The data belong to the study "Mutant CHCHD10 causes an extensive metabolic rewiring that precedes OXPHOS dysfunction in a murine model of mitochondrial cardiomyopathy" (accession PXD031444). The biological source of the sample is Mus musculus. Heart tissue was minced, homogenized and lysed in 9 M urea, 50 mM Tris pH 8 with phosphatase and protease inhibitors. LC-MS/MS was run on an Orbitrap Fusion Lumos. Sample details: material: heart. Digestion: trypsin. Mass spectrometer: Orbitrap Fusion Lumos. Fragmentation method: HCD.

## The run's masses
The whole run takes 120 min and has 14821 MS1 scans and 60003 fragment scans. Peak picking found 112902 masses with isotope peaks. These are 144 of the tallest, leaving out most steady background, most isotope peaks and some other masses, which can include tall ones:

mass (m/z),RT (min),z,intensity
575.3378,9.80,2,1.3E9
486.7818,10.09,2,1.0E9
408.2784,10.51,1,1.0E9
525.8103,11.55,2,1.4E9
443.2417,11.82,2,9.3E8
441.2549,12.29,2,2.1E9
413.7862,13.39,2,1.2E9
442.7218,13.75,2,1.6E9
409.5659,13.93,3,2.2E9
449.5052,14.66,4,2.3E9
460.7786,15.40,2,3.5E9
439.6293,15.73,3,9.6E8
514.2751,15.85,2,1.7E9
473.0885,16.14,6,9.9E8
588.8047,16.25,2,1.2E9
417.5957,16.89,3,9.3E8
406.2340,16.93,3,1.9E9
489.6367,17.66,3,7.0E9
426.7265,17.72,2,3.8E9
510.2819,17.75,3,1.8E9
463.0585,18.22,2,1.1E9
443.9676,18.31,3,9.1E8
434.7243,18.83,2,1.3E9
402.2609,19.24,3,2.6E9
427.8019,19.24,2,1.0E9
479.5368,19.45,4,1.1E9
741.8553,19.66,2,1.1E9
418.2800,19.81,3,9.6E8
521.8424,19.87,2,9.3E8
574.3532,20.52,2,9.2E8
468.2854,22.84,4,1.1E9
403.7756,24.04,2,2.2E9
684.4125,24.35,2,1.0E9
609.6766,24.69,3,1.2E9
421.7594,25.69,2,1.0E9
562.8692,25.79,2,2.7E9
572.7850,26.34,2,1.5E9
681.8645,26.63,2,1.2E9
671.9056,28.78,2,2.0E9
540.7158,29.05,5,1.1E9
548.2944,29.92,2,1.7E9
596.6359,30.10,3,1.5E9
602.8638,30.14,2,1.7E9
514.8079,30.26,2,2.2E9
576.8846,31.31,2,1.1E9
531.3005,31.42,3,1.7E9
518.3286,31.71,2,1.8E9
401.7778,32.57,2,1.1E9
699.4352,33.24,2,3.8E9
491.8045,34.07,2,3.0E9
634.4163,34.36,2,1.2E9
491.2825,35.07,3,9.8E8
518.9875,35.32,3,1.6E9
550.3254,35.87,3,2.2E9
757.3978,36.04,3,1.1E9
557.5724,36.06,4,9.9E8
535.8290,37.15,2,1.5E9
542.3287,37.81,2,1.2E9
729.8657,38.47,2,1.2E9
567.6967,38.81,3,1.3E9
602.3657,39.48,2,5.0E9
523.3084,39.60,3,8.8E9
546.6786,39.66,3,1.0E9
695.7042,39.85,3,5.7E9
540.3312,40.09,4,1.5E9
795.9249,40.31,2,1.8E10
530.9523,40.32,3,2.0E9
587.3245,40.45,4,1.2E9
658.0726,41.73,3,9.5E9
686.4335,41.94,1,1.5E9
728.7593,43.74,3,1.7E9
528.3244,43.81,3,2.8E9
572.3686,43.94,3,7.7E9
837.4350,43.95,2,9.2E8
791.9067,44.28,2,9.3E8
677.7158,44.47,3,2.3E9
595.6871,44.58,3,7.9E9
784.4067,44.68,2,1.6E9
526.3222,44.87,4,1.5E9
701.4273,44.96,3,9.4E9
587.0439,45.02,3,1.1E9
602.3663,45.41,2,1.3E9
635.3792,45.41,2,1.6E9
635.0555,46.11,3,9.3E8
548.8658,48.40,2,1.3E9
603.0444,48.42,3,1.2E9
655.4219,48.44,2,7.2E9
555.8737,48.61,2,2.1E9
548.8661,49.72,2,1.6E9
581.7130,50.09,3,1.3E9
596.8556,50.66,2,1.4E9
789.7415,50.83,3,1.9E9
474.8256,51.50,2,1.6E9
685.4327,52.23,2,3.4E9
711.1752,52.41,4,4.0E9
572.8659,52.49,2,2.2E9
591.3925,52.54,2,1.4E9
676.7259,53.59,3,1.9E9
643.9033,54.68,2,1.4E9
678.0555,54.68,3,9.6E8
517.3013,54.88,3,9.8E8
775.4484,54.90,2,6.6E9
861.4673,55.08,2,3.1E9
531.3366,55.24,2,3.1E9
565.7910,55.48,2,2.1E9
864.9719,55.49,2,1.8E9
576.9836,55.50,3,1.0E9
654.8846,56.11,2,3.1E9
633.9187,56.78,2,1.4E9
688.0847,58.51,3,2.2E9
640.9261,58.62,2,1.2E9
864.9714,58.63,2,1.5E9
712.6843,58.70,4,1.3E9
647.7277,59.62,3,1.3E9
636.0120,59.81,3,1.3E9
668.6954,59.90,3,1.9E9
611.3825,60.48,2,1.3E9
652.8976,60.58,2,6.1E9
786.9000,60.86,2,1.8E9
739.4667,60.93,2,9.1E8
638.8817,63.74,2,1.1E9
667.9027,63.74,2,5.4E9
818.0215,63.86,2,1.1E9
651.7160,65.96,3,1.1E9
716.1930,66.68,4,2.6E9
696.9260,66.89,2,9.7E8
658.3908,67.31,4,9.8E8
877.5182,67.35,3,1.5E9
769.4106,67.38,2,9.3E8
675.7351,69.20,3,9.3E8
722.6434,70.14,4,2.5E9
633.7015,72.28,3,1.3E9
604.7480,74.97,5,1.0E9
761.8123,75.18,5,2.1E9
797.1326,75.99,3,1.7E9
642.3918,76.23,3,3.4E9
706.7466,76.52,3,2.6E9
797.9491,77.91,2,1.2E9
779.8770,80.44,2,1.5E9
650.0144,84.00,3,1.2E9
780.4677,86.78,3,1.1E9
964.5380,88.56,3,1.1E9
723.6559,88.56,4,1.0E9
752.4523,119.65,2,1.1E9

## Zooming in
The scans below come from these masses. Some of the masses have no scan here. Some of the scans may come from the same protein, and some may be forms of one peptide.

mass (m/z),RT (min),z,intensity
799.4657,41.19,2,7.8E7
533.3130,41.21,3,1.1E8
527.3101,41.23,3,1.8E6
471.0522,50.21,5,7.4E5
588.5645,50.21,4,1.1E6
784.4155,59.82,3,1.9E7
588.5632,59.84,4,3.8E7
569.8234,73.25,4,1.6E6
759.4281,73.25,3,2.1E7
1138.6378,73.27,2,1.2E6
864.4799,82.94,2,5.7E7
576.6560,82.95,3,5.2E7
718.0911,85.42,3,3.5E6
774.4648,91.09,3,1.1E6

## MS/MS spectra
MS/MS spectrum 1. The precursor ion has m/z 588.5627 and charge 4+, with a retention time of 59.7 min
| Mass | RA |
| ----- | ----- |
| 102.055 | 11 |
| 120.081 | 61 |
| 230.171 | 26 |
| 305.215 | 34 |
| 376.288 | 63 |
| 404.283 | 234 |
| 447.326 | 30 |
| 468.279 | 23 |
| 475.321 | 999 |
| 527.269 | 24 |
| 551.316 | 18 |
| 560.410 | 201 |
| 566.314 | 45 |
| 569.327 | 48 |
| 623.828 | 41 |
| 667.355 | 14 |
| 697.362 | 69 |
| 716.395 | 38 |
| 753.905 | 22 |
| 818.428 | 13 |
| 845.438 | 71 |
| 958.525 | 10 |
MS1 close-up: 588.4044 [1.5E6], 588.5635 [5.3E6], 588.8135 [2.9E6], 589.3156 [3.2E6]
Match: (+304.21)-YTFEIFDGK(+304.21)DSHQR
How sure: near certain, 99%
Protein: Myomesin 2 (Myom2, Q14BI5)
Marked peaks: 527.269: y_4, 566.314: y_7^2, 623.828: y_8^2, 697.362: y_9^2, 753.905: y_10^2, 818.428: y_11^2, 468.279: b_1, 569.327: b_2, 716.395: b_3, 845.438: b_4, 958.525: b_5, 551.316: b_2-H2O, 102.055: immonium E, 120.081: immonium F, 305.215: tag ion

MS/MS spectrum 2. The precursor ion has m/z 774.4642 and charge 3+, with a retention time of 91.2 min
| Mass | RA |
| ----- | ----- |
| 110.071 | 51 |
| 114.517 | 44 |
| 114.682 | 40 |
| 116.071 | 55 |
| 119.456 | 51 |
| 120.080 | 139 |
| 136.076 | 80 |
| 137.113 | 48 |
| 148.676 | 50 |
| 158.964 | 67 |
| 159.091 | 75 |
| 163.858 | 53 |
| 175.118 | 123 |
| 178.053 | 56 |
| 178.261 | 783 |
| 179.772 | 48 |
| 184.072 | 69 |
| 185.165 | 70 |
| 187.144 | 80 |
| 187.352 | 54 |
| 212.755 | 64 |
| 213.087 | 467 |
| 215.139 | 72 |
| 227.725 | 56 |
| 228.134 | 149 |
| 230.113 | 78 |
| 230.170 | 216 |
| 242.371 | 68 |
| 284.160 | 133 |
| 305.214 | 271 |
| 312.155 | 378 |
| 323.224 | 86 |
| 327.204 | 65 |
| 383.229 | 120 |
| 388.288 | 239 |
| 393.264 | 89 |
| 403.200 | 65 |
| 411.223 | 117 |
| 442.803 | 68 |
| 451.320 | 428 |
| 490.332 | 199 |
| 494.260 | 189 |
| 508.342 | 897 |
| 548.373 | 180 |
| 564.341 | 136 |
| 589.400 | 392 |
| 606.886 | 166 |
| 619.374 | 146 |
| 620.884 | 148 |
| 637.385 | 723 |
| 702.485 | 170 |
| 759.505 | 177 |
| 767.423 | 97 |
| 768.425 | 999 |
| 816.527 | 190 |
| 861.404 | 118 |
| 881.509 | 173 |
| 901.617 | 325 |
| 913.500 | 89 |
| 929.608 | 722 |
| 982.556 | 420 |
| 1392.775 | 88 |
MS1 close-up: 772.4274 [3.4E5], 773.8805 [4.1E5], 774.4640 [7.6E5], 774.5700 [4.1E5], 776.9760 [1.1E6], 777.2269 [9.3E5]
Match: GK(+304.21)VIGGLPDVVTIMEGK(+304.21)
How sure: near certain, 99%
Protein: Myomesin 2 (Myom2, Q14BI5)
Marked peaks: 451.320: y_1, 508.342: y_2, 637.385: y_3, 768.425: y_4, 881.509: y_5, 982.556: y_6, 1392.775: y_10, 490.332: b_2, 589.400: b_3, 702.485: b_4, 759.505: b_5, 816.527: b_6, 929.608: b_7, 620.884: b_10^2, 619.374: y_3-H2O, 901.617: a_7, 187.144: internal TI-CO, 213.087: internal PD, 215.139: internal TI, 228.134: internal IGG, 312.155: internal PDV, 327.204: internal VIGG, 411.223: internal PDVV, 305.214: tag ion

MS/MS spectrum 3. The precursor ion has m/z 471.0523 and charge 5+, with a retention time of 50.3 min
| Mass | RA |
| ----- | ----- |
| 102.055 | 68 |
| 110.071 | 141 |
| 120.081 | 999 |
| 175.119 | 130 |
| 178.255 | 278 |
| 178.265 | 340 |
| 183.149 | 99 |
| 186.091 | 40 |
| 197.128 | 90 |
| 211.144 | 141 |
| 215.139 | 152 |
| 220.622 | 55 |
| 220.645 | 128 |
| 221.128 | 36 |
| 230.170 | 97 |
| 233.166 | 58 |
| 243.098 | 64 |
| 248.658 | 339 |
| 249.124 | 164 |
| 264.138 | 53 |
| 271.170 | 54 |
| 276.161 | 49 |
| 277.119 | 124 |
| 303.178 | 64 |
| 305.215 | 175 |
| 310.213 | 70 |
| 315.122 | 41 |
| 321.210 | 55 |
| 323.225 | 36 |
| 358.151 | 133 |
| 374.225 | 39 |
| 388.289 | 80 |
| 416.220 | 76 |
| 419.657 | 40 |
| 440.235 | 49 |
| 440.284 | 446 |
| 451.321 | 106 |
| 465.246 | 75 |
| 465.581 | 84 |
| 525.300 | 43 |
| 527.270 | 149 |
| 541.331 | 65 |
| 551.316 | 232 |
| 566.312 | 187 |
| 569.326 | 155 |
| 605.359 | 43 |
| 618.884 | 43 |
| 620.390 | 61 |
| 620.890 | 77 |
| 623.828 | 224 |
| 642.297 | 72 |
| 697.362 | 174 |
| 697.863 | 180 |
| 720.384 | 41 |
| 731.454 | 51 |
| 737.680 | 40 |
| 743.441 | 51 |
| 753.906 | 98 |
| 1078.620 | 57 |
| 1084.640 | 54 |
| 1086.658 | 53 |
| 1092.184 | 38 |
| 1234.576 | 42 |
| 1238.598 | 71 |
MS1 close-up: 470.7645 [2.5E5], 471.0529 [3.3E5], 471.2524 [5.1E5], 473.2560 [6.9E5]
The same neutral mass as scan 1, in a different charge state, but 9 min earlier. Shared peaks include that scan's b_2, y_4, y_7^2, y_8^2, y_9^2 and y_10^2.
Match: (+304.21)-YTFEIFDGK(+304.21)DSHQR
How sure: near certain, 99%
Protein: Myomesin 2 (Myom2, Q14BI5)
Marked peaks: 175.119: y_1, 303.178: y_2, 440.235: y_3, 220.622: y_3^2, 527.270: y_4, 264.138: y_4^2, 642.297: y_5, 566.312: y_7^2, 623.828: y_8^2, 416.220: y_8^3, 697.362: y_9^2, 465.246: y_9^3, 753.906: y_10^2, 569.326: b_2, 551.316: b_2-H2O, 440.284: a_1, 541.331: a_2, 221.128: internal TF-CO, 249.124: internal TF, 277.119: internal FE, 605.359: internal DGK(+304.21), 720.384: internal DGK(+304.21)D, 102.055: immonium E, 110.071: immonium H, 120.081: immonium F, 305.215: tag ion, 465.581: y_9^3 isotope, 697.863: y_9^2 isotope

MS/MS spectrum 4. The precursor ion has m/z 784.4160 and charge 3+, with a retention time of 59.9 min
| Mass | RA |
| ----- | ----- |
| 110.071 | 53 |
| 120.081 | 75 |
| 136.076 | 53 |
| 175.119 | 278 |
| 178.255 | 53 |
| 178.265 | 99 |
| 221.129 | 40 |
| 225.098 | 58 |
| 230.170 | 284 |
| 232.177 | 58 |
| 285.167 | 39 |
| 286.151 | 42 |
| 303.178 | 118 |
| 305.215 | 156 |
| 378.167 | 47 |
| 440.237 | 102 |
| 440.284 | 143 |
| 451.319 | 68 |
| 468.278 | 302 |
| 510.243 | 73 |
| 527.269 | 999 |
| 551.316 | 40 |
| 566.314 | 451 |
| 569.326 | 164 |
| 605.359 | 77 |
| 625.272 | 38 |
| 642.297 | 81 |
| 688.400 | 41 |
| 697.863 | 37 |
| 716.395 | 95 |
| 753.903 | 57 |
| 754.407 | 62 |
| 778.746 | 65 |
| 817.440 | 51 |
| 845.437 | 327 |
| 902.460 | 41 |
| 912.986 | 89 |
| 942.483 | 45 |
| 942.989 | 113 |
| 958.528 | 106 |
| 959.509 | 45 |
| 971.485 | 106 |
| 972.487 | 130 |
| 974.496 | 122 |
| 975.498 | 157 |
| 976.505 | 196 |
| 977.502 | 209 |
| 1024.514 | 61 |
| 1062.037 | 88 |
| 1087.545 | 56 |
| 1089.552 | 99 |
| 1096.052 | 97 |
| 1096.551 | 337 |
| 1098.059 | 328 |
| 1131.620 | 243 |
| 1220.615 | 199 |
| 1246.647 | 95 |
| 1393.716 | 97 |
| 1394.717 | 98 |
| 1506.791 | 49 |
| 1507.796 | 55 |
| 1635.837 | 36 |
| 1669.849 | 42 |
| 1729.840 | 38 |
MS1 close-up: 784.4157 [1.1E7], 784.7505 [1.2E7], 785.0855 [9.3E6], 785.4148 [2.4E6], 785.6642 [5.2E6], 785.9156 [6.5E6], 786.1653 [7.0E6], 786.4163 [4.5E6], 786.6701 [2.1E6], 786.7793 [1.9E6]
The same neutral mass as scan 3, in a different charge state, but 10 min later. Recurring here: that scan's b_2, y_1, y_2, y_3, y_4, y_5, y_7^2 and y_10^2.
Match: (+304.21)-YTFEIFDGK(+304.21)DSHQR
How sure: near certain, 99%
Protein: Myomesin 2 (Myom2, Q14BI5)
Marked peaks: 175.119: y_1, 303.178: y_2, 440.237: y_3, 527.269: y_4, 642.297: y_5, 1131.620: y_7, 566.314: y_7^2, 1246.647: y_8, 1393.716: y_9, 1506.791: y_10, 753.903: y_10^2, 1635.837: y_11, 942.483: y_13^2, 468.278: b_1, 569.326: b_2, 716.395: b_3, 845.437: b_4, 958.528: b_5, 1220.615: b_7, 912.986: b_10^2, 285.167: y_2-H2O, 286.151: y_2-NH3, 510.243: y_4-NH3, 625.272: y_5-NH3, 551.316: b_2-H2O, 440.284: a_1, 688.400: a_3, 817.440: a_4, 778.746: p-NH3^3, 225.098: internal SH, 378.167: internal TFE, 605.359: internal DGK(+304.21), 110.071: immonium H, 120.081: immonium F, 136.076: immonium Y, 305.215: tag ion, 754.407: y_10^2 isotope, 1394.717: y_9 isotope, 1507.796: y_10 isotope

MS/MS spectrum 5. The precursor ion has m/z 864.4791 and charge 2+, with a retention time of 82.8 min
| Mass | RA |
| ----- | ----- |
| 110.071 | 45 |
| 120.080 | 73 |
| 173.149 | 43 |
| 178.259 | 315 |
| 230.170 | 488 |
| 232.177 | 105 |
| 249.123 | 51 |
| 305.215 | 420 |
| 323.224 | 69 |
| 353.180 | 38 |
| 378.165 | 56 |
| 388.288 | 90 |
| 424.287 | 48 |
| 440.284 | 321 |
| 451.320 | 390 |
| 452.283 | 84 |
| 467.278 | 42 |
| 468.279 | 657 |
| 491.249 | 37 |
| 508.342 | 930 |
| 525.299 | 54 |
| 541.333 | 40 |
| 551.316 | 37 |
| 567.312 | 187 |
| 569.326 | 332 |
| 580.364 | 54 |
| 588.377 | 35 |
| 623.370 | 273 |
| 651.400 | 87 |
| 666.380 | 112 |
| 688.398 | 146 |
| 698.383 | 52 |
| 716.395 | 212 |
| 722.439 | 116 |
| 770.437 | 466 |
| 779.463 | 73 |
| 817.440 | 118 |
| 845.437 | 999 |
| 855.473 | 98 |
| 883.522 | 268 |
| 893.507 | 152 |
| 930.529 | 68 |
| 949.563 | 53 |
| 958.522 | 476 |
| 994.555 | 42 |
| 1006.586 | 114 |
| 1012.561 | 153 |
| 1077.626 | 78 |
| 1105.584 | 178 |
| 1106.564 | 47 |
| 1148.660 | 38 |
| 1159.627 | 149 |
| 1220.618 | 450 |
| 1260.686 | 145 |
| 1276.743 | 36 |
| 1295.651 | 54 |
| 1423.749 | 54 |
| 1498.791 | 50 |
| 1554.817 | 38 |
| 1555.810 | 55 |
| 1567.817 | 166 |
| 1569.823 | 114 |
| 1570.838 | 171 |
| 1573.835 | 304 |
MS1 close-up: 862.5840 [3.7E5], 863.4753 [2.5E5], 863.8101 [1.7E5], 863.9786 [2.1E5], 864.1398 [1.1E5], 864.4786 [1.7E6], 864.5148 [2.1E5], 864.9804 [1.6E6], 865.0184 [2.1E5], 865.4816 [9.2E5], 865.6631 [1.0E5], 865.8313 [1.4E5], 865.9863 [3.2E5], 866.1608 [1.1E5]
Compared with scan 1, the neutral mass is about 623.28 Da lighter. The peaks in common include scan 1's b_1, b_2, b_3, b_4 and b_5.
Match: (+304.21)-YTFEIFDGK(+304.21)
How sure: near certain, 99%
Protein: Myomesin 2 (Myom2, Q14BI5)
Marked peaks: 451.320: y_1, 508.342: y_2, 623.370: y_3, 770.437: y_4, 883.522: y_5, 1012.561: y_6, 1159.627: y_7, 1260.686: y_8, 468.279: b_1, 569.326: b_2, 716.395: b_3, 845.437: b_4, 958.522: b_5, 1105.584: b_6, 1220.618: b_7, 994.555: y_6-H2O, 551.316: b_2-H2O, 698.383: b_3-H2O, 440.284: a_1, 541.333: a_2, 688.398: a_3, 817.440: a_4, 930.529: a_5, 855.473: p-H2O^2, 249.123: internal TF, 378.165: internal TFE, 491.249: internal TFEI, 120.080: immonium F, 305.215: tag ion

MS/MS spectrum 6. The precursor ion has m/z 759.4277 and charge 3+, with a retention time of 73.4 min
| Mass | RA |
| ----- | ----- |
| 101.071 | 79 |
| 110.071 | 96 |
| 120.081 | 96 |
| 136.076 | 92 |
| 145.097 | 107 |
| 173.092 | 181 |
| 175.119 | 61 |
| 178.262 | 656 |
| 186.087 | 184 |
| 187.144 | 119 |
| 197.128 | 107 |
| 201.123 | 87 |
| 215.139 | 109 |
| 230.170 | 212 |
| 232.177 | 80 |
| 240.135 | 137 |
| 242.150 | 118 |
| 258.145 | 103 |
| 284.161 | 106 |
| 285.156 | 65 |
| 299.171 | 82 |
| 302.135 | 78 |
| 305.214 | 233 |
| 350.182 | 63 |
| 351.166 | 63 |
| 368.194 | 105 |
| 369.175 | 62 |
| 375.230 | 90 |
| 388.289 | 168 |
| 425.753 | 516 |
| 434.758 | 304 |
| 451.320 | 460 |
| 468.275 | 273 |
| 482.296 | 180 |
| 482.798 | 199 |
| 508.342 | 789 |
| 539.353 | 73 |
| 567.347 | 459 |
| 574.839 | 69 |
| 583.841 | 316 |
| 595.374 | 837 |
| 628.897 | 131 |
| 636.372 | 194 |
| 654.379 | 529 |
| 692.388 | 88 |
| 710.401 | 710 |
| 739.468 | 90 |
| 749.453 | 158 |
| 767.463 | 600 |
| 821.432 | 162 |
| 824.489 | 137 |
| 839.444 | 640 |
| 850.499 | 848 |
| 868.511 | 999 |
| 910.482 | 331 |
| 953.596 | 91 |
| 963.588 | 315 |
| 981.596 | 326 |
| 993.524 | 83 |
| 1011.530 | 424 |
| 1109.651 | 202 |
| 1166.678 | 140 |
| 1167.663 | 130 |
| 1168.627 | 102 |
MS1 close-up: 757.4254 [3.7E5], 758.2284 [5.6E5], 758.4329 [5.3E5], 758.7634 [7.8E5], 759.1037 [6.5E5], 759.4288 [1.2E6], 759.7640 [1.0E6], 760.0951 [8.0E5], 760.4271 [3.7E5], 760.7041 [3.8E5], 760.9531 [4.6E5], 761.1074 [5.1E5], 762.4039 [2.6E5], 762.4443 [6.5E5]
Match: (+304.21)-YVSLTIQGVTAEDSGK(+304.21)
How sure: near certain, 99%
Protein: Myomesin 2 (Myom2, Q14BI5)
Marked peaks: 451.320: y_1, 508.342: y_2, 595.374: y_3, 710.401: y_4, 839.444: y_5, 910.482: y_6, 1011.530: y_7, 468.275: b_1, 567.347: b_2, 654.379: b_3, 767.463: b_4, 868.511: b_5, 981.596: b_6, 1109.651: b_7, 1166.678: b_8, 692.388: y_4-H2O, 821.432: y_5-H2O, 993.524: y_7-H2O, 636.372: b_3-H2O, 749.453: b_4-H2O, 850.499: b_5-H2O, 963.588: b_6-H2O, 539.353: a_2, 739.468: a_4, 953.596: a_6, 145.097: internal TA-CO, 173.092: internal TA, 186.087: internal QG, 187.144: internal LT-CO, 197.128: internal LT-H2O, 201.123: internal SL, 215.139: internal LT, 240.135: internal GVT-H2O, 242.150: internal IQ, 258.145: internal GVT, 285.156: internal QGV, 299.171: internal IQG, 302.135: internal TAE, 101.071: immonium Q, 136.076: immonium Y, 305.214: tag ion

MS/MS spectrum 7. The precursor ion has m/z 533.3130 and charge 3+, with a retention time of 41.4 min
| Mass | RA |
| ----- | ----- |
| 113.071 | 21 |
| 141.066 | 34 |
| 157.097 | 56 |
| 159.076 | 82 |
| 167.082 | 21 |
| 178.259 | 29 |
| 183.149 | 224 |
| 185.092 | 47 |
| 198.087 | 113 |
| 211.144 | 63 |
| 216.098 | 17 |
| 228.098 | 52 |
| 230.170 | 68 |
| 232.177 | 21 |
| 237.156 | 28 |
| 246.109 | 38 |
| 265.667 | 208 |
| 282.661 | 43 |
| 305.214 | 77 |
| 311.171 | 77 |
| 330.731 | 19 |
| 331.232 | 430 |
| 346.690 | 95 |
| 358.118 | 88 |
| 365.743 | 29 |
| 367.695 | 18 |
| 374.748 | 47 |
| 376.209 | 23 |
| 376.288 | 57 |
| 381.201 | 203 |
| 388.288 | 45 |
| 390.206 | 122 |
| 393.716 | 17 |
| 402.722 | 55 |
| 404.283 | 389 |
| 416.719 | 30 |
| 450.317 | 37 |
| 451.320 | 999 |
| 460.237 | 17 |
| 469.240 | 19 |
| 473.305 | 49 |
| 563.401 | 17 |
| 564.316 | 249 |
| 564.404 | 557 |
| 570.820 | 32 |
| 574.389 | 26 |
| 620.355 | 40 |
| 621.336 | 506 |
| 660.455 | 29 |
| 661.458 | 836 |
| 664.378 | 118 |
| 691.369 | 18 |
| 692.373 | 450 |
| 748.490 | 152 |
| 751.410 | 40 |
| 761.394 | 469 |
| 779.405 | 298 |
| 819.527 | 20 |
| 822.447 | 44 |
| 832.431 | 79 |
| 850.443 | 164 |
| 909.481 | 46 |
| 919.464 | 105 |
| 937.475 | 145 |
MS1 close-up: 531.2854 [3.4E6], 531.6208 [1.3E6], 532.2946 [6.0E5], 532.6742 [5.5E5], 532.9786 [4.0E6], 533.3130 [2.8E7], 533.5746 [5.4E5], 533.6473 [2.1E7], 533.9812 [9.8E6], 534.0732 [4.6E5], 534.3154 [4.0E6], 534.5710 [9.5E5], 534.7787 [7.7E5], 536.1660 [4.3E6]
Match: (+304.21)-VC(+57.02)GASASPLK(+304.21)
How sure: near certain, 99%
Protein: Myomesin 2 (Myom2, Q14BI5)
Marked peaks: 451.320: y_1, 564.404: y_2, 661.458: y_3, 331.232: y_3^2, 748.490: y_4, 374.748: y_4^2, 819.527: y_5, 404.283: b_1, 564.316: b_2, 621.336: b_3, 692.373: b_4, 779.405: b_5, 850.443: b_6, 937.475: b_7, 365.743: y_4-H2O^2, 761.394: b_5-H2O, 832.431: b_6-H2O, 919.464: b_7-H2O, 376.288: a_1, 664.378: a_4, 751.410: a_5, 822.447: a_6, 909.481: a_7, 141.066: internal AS-H2O, 157.097: internal SP-CO, 159.076: internal AS, 167.082: internal SP-H2O, 183.149: internal PL-CO, 185.092: internal SP, 198.087: internal GAS-H2O, 211.144: internal PL, 216.098: internal GAS, 228.098: internal SAS-H2O, 246.109: internal SAS, 305.214: tag ion

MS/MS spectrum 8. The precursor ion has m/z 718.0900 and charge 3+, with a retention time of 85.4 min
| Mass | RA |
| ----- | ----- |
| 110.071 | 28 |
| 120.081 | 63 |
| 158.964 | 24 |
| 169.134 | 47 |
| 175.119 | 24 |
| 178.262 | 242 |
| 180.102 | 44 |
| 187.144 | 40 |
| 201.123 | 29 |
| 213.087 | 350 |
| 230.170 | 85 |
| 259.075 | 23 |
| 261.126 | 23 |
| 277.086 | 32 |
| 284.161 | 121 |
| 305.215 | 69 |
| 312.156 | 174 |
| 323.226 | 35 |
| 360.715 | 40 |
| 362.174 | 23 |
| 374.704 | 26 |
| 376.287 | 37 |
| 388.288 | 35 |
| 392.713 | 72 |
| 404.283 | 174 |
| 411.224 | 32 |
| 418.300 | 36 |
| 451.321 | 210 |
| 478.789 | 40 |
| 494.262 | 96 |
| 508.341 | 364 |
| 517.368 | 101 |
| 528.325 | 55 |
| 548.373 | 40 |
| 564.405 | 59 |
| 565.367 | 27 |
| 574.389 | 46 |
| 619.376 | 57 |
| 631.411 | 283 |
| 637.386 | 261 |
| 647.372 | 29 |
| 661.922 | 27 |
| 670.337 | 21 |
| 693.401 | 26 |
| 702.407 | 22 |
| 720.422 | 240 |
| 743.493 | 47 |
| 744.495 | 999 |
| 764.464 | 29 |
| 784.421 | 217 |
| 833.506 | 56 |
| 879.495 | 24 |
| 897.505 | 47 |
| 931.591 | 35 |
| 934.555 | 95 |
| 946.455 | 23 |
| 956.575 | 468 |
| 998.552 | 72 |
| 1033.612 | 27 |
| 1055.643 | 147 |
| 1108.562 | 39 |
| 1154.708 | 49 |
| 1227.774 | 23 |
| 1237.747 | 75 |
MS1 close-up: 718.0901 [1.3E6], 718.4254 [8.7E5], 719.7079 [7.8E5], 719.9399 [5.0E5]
Relative to scan 2, the neutral mass is about 169.12 Da lighter. Shared peaks include scan 2's y_1, y_2 and y_3.
Match: (+304.21)-VIGGLPDVVTIM(+15.99)EGK(+304.21)
How sure: near certain, 99%
Protein: Myomesin 2 (Myom2, Q14BI5)
Marked peaks: 451.321: y_1, 508.341: y_2, 637.386: y_3, 784.421: y_4, 392.713: y_4^2, 897.505: y_5, 998.552: y_6, 404.283: b_1, 517.368: b_2, 574.389: b_3, 631.411: b_4, 744.495: b_5, 956.575: b_7, 1055.643: b_8, 1154.708: b_9, 619.376: y_3-H2O, 720.422: y_4-CH4SO, 360.715: y_4-CH4SO^2, 833.506: y_5-CH4SO, 879.495: y_5-H2O, 934.555: y_6-CH4SO, 1237.747: b_10-H2O, 376.287: a_1, 201.123: internal VT, 213.087: internal PD, 259.075: internal M(+15.99)E-H2O, 261.126: internal IM(+15.99), 277.086: internal M(+15.99)E, 312.156: internal PDV, 362.174: internal TIM(+15.99), 411.224: internal PDVV, 305.215: tag ion

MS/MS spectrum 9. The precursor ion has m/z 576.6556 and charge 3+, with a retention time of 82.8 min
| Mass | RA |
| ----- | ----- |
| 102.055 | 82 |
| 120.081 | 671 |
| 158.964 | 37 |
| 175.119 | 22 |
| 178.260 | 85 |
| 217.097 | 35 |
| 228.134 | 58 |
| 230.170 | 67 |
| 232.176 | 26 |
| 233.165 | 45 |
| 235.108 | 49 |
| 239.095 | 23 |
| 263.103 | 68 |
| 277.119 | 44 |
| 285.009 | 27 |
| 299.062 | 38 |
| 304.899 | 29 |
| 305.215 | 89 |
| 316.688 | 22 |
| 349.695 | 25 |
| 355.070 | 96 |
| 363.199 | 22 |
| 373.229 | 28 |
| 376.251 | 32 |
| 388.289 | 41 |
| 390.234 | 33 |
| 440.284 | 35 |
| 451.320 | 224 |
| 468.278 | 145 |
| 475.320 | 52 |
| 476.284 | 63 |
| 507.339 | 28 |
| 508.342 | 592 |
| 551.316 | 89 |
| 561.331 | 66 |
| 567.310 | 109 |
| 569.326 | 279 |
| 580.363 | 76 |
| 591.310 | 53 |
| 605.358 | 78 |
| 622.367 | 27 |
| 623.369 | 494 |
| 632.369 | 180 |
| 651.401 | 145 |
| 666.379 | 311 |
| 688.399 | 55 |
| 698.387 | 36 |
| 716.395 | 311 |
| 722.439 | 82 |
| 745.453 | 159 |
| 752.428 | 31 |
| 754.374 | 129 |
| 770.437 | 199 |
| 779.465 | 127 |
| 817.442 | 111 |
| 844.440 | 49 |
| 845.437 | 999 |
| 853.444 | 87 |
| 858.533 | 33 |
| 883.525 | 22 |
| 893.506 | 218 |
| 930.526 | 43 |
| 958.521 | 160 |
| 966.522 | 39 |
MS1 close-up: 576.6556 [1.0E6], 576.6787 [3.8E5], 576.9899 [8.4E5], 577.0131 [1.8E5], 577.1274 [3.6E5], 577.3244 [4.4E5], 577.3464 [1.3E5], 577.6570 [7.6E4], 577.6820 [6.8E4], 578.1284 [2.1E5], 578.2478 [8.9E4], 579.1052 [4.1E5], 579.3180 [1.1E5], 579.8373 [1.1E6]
Same neutral mass as scan 5, at another charge and at about the same time. Shared peaks include that scan's b_3, b_4, b_5, y_1, y_2, y_3, y_4 and y_5.
Match: (+304.21)-YTFEIFDGK(+304.21)
How sure: near certain, 99%
Protein: Myomesin 2 (Myom2, Q14BI5)
Marked peaks: 451.320: y_1, 508.342: y_2, 623.369: y_3, 770.437: y_4, 883.525: y_5, 468.278: b_1, 569.326: b_2, 716.395: b_3, 845.437: b_4, 958.521: b_5, 605.358: y_3-H2O, 752.428: y_4-H2O, 551.316: b_2-H2O, 698.387: b_3-H2O, 440.284: a_1, 688.399: a_3, 817.442: a_4, 930.526: a_5, 235.108: internal FD-CO, 263.103: internal FD, 277.119: internal FE, 102.055: immonium E, 120.081: immonium F, 305.215: tag ion

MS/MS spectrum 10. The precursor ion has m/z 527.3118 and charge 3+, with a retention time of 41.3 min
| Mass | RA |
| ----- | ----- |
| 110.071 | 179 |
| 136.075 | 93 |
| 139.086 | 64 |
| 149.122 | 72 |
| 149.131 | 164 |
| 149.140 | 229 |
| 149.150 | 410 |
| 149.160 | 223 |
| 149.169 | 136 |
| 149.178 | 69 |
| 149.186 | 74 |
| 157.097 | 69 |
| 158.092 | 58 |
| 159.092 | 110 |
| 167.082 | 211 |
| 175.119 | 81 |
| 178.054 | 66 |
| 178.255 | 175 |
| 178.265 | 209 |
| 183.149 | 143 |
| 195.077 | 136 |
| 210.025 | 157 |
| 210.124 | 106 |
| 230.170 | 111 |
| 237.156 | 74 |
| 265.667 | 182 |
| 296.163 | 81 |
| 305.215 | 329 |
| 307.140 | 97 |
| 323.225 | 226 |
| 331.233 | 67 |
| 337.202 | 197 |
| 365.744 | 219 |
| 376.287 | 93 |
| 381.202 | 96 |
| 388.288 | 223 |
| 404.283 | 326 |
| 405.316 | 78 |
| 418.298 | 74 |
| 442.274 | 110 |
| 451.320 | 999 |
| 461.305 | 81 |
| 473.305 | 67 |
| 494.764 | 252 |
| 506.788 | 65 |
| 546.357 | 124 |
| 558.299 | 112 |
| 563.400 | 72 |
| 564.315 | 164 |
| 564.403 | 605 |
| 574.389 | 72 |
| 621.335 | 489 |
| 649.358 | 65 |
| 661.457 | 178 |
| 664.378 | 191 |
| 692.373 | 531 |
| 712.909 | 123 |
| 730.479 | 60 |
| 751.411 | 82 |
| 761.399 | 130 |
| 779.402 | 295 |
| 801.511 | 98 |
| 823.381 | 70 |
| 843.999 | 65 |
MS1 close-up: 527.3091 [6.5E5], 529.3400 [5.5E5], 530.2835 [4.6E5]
Compared with scan 7, this peptide measures about 18.00 Da lighter. The peaks in common include scan 7's b_2, b_3, b_4, b_5, y_1, y_2, y_3 and y_3^2. Shifted by that mass, divided by the ion's charge: that scan's y_4 to 730.479, y_4^2 to 365.744, y_5 to 801.511.
Match: (+304.21)-VC(+57.02)GASAS(-18.01)PLK(+304.21)
How sure: very likely, 85%
Protein: Myomesin 2 (Myom2, Q14BI5)
Marked peaks: 451.320: y_1, 564.403: y_2, 661.457: y_3, 331.233: y_3^2, 730.479: y_4, 365.744: y_4^2, 801.511: y_5, 404.283: b_1, 564.315: b_2, 621.335: b_3, 692.373: b_4, 779.402: b_5, 761.399: b_5-H2O, 376.287: a_1, 664.378: a_4, 751.411: a_5, 305.215: tag ion

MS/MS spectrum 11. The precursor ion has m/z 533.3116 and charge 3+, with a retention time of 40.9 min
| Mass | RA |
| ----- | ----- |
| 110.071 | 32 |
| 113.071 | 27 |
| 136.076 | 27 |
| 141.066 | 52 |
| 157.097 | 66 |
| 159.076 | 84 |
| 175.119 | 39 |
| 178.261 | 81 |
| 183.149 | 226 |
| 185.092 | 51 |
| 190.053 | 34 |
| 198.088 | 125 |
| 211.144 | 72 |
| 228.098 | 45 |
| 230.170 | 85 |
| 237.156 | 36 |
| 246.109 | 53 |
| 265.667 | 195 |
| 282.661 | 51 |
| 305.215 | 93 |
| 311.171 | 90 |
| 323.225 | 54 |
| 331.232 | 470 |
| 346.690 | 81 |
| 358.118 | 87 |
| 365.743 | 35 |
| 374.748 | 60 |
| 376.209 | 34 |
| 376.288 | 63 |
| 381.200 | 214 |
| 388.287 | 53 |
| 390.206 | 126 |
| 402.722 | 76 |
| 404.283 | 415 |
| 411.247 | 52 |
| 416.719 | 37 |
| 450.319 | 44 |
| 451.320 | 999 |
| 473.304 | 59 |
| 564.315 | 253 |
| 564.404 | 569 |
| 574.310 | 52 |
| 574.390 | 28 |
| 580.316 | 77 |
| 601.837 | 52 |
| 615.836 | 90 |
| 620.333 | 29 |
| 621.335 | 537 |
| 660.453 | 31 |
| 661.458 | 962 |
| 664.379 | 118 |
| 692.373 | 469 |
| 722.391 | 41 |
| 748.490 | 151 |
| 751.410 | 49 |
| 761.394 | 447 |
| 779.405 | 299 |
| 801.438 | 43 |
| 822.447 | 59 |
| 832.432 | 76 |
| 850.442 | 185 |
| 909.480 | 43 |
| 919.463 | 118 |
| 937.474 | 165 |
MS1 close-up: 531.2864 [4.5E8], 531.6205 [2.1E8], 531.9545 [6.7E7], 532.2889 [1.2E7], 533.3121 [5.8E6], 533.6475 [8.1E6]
Same precursor as scan 7. Recurring here: that scan's b_6, b_7, y_1, y_2, y_3, y_3^2, y_4 and y_4^2.
Match: (+304.21)-VC(+57.02)GASASPLK(+304.21)
How sure: near certain, 99%
Protein: Myomesin 2 (Myom2, Q14BI5)
Marked peaks: 451.320: y_1, 564.404: y_2, 661.458: y_3, 331.232: y_3^2, 748.490: y_4, 374.748: y_4^2, 404.283: b_1, 564.315: b_2, 621.335: b_3, 692.373: b_4, 779.405: b_5, 850.442: b_6, 937.474: b_7, 365.743: y_4-H2O^2, 761.394: b_5-H2O, 832.432: b_6-H2O, 919.463: b_7-H2O, 376.288: a_1, 664.379: a_4, 751.410: a_5, 822.447: a_6, 909.480: a_7, 141.066: internal AS-H2O, 157.097: internal SP-CO, 159.076: internal AS, 183.149: internal PL-CO, 185.092: internal SP, 211.144: internal PL, 228.098: internal SAS-H2O, 246.109: internal SAS, 305.215: tag ion

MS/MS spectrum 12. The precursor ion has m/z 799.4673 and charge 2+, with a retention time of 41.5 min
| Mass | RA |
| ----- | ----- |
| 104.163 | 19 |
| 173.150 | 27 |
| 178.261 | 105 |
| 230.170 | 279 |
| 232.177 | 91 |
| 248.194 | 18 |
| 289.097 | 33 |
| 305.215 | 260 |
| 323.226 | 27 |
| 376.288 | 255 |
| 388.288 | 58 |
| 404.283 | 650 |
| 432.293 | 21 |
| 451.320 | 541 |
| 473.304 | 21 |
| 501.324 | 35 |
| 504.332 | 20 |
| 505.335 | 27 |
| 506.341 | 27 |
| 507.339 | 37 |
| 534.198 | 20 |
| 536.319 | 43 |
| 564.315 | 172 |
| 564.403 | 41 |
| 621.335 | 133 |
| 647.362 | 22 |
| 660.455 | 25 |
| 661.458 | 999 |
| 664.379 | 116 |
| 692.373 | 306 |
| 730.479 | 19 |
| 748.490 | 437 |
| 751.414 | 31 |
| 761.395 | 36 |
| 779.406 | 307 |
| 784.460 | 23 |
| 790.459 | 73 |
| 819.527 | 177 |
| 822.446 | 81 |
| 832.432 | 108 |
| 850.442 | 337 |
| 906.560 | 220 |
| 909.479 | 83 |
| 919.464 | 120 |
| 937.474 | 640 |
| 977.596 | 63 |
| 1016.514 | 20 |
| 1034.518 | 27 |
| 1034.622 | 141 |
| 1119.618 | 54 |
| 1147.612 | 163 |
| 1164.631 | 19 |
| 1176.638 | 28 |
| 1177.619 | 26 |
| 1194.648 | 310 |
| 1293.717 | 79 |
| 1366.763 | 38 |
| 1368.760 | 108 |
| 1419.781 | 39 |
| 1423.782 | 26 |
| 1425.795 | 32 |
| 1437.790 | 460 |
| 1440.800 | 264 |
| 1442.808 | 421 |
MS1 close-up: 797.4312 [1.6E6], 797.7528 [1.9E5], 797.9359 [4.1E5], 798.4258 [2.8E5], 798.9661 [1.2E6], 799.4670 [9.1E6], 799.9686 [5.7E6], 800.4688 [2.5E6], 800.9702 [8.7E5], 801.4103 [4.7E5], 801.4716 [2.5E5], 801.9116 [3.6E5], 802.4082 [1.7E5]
Same neutral mass as scan 7, at another charge and at about the same time. Recurring here: scan 7's b_5, b_6, b_7, y_1, y_2, y_3, y_4 and y_5.
Match: (+304.21)-VC(+57.02)GASASPLK(+304.21)
How sure: near certain, 99%
Protein: Myomesin 2 (Myom2, Q14BI5)
Marked peaks: 451.320: y_1, 564.403: y_2, 661.458: y_3, 748.490: y_4, 819.527: y_5, 906.560: y_6, 977.596: y_7, 1034.622: y_8, 1194.648: y_9, 404.283: b_1, 564.315: b_2, 621.335: b_3, 692.373: b_4, 779.406: b_5, 850.442: b_6, 937.474: b_7, 1034.518: b_8, 1147.612: b_9, 730.479: y_4-H2O, 1176.638: y_9-H2O, 1177.619: y_9-NH3, 761.395: b_5-H2O, 832.432: b_6-H2O, 919.464: b_7-H2O, 1016.514: b_8-H2O, 376.288: a_1, 536.319: a_2, 664.379: a_4, 751.414: a_5, 822.446: a_6, 909.479: a_7, 1119.618: a_9, 790.459: p-H2O^2, 289.097: internal C(+57.02)GA, 305.215: tag ion

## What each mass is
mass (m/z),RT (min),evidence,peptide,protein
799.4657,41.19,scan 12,(+304.21)-VC(+57.02)GASASPLK(+304.21),Myom2
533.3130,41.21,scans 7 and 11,(+304.21)-VC(+57.02)GASASPLK(+304.21),Myom2
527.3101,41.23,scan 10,(+304.21)-VC(+57.02)GASAS(-18.01)PLK(+304.21),Myom2
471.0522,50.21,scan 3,(+304.21)-YTFEIFDGK(+304.21)DSHQR,Myom2
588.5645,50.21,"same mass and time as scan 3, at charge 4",(+304.21)-YTFEIFDGK(+304.21)DSHQR,Myom2
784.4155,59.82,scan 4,(+304.21)-YTFEIFDGK(+304.21)DSHQR,Myom2
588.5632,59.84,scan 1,(+304.21)-YTFEIFDGK(+304.21)DSHQR,Myom2
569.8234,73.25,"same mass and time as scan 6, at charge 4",(+304.21)-YVSLTIQGVTAEDSGK(+304.21),Myom2
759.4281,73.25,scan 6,(+304.21)-YVSLTIQGVTAEDSGK(+304.21),Myom2
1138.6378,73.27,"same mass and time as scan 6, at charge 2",(+304.21)-YVSLTIQGVTAEDSGK(+304.21),Myom2
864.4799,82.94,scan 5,(+304.21)-YTFEIFDGK(+304.21),Myom2
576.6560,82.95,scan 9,(+304.21)-YTFEIFDGK(+304.21),Myom2
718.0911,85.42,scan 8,(+304.21)-VIGGLPDVVTIM(+15.99)EGK(+304.21),Myom2
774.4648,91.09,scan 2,GK(+304.21)VIGGLPDVVTIMEGK(+304.21),Myom2

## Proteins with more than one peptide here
- Scans 1, 2, 3, 4, 5, 6, 7, 8, 9, 10, 11 and 12: 6 peptides of Myomesin 2 (Myom2, Q14BI5). These scans cover residues 1230-1239, 1301-1314, 1344-1360 and 1400-1415 of its 1463 residues.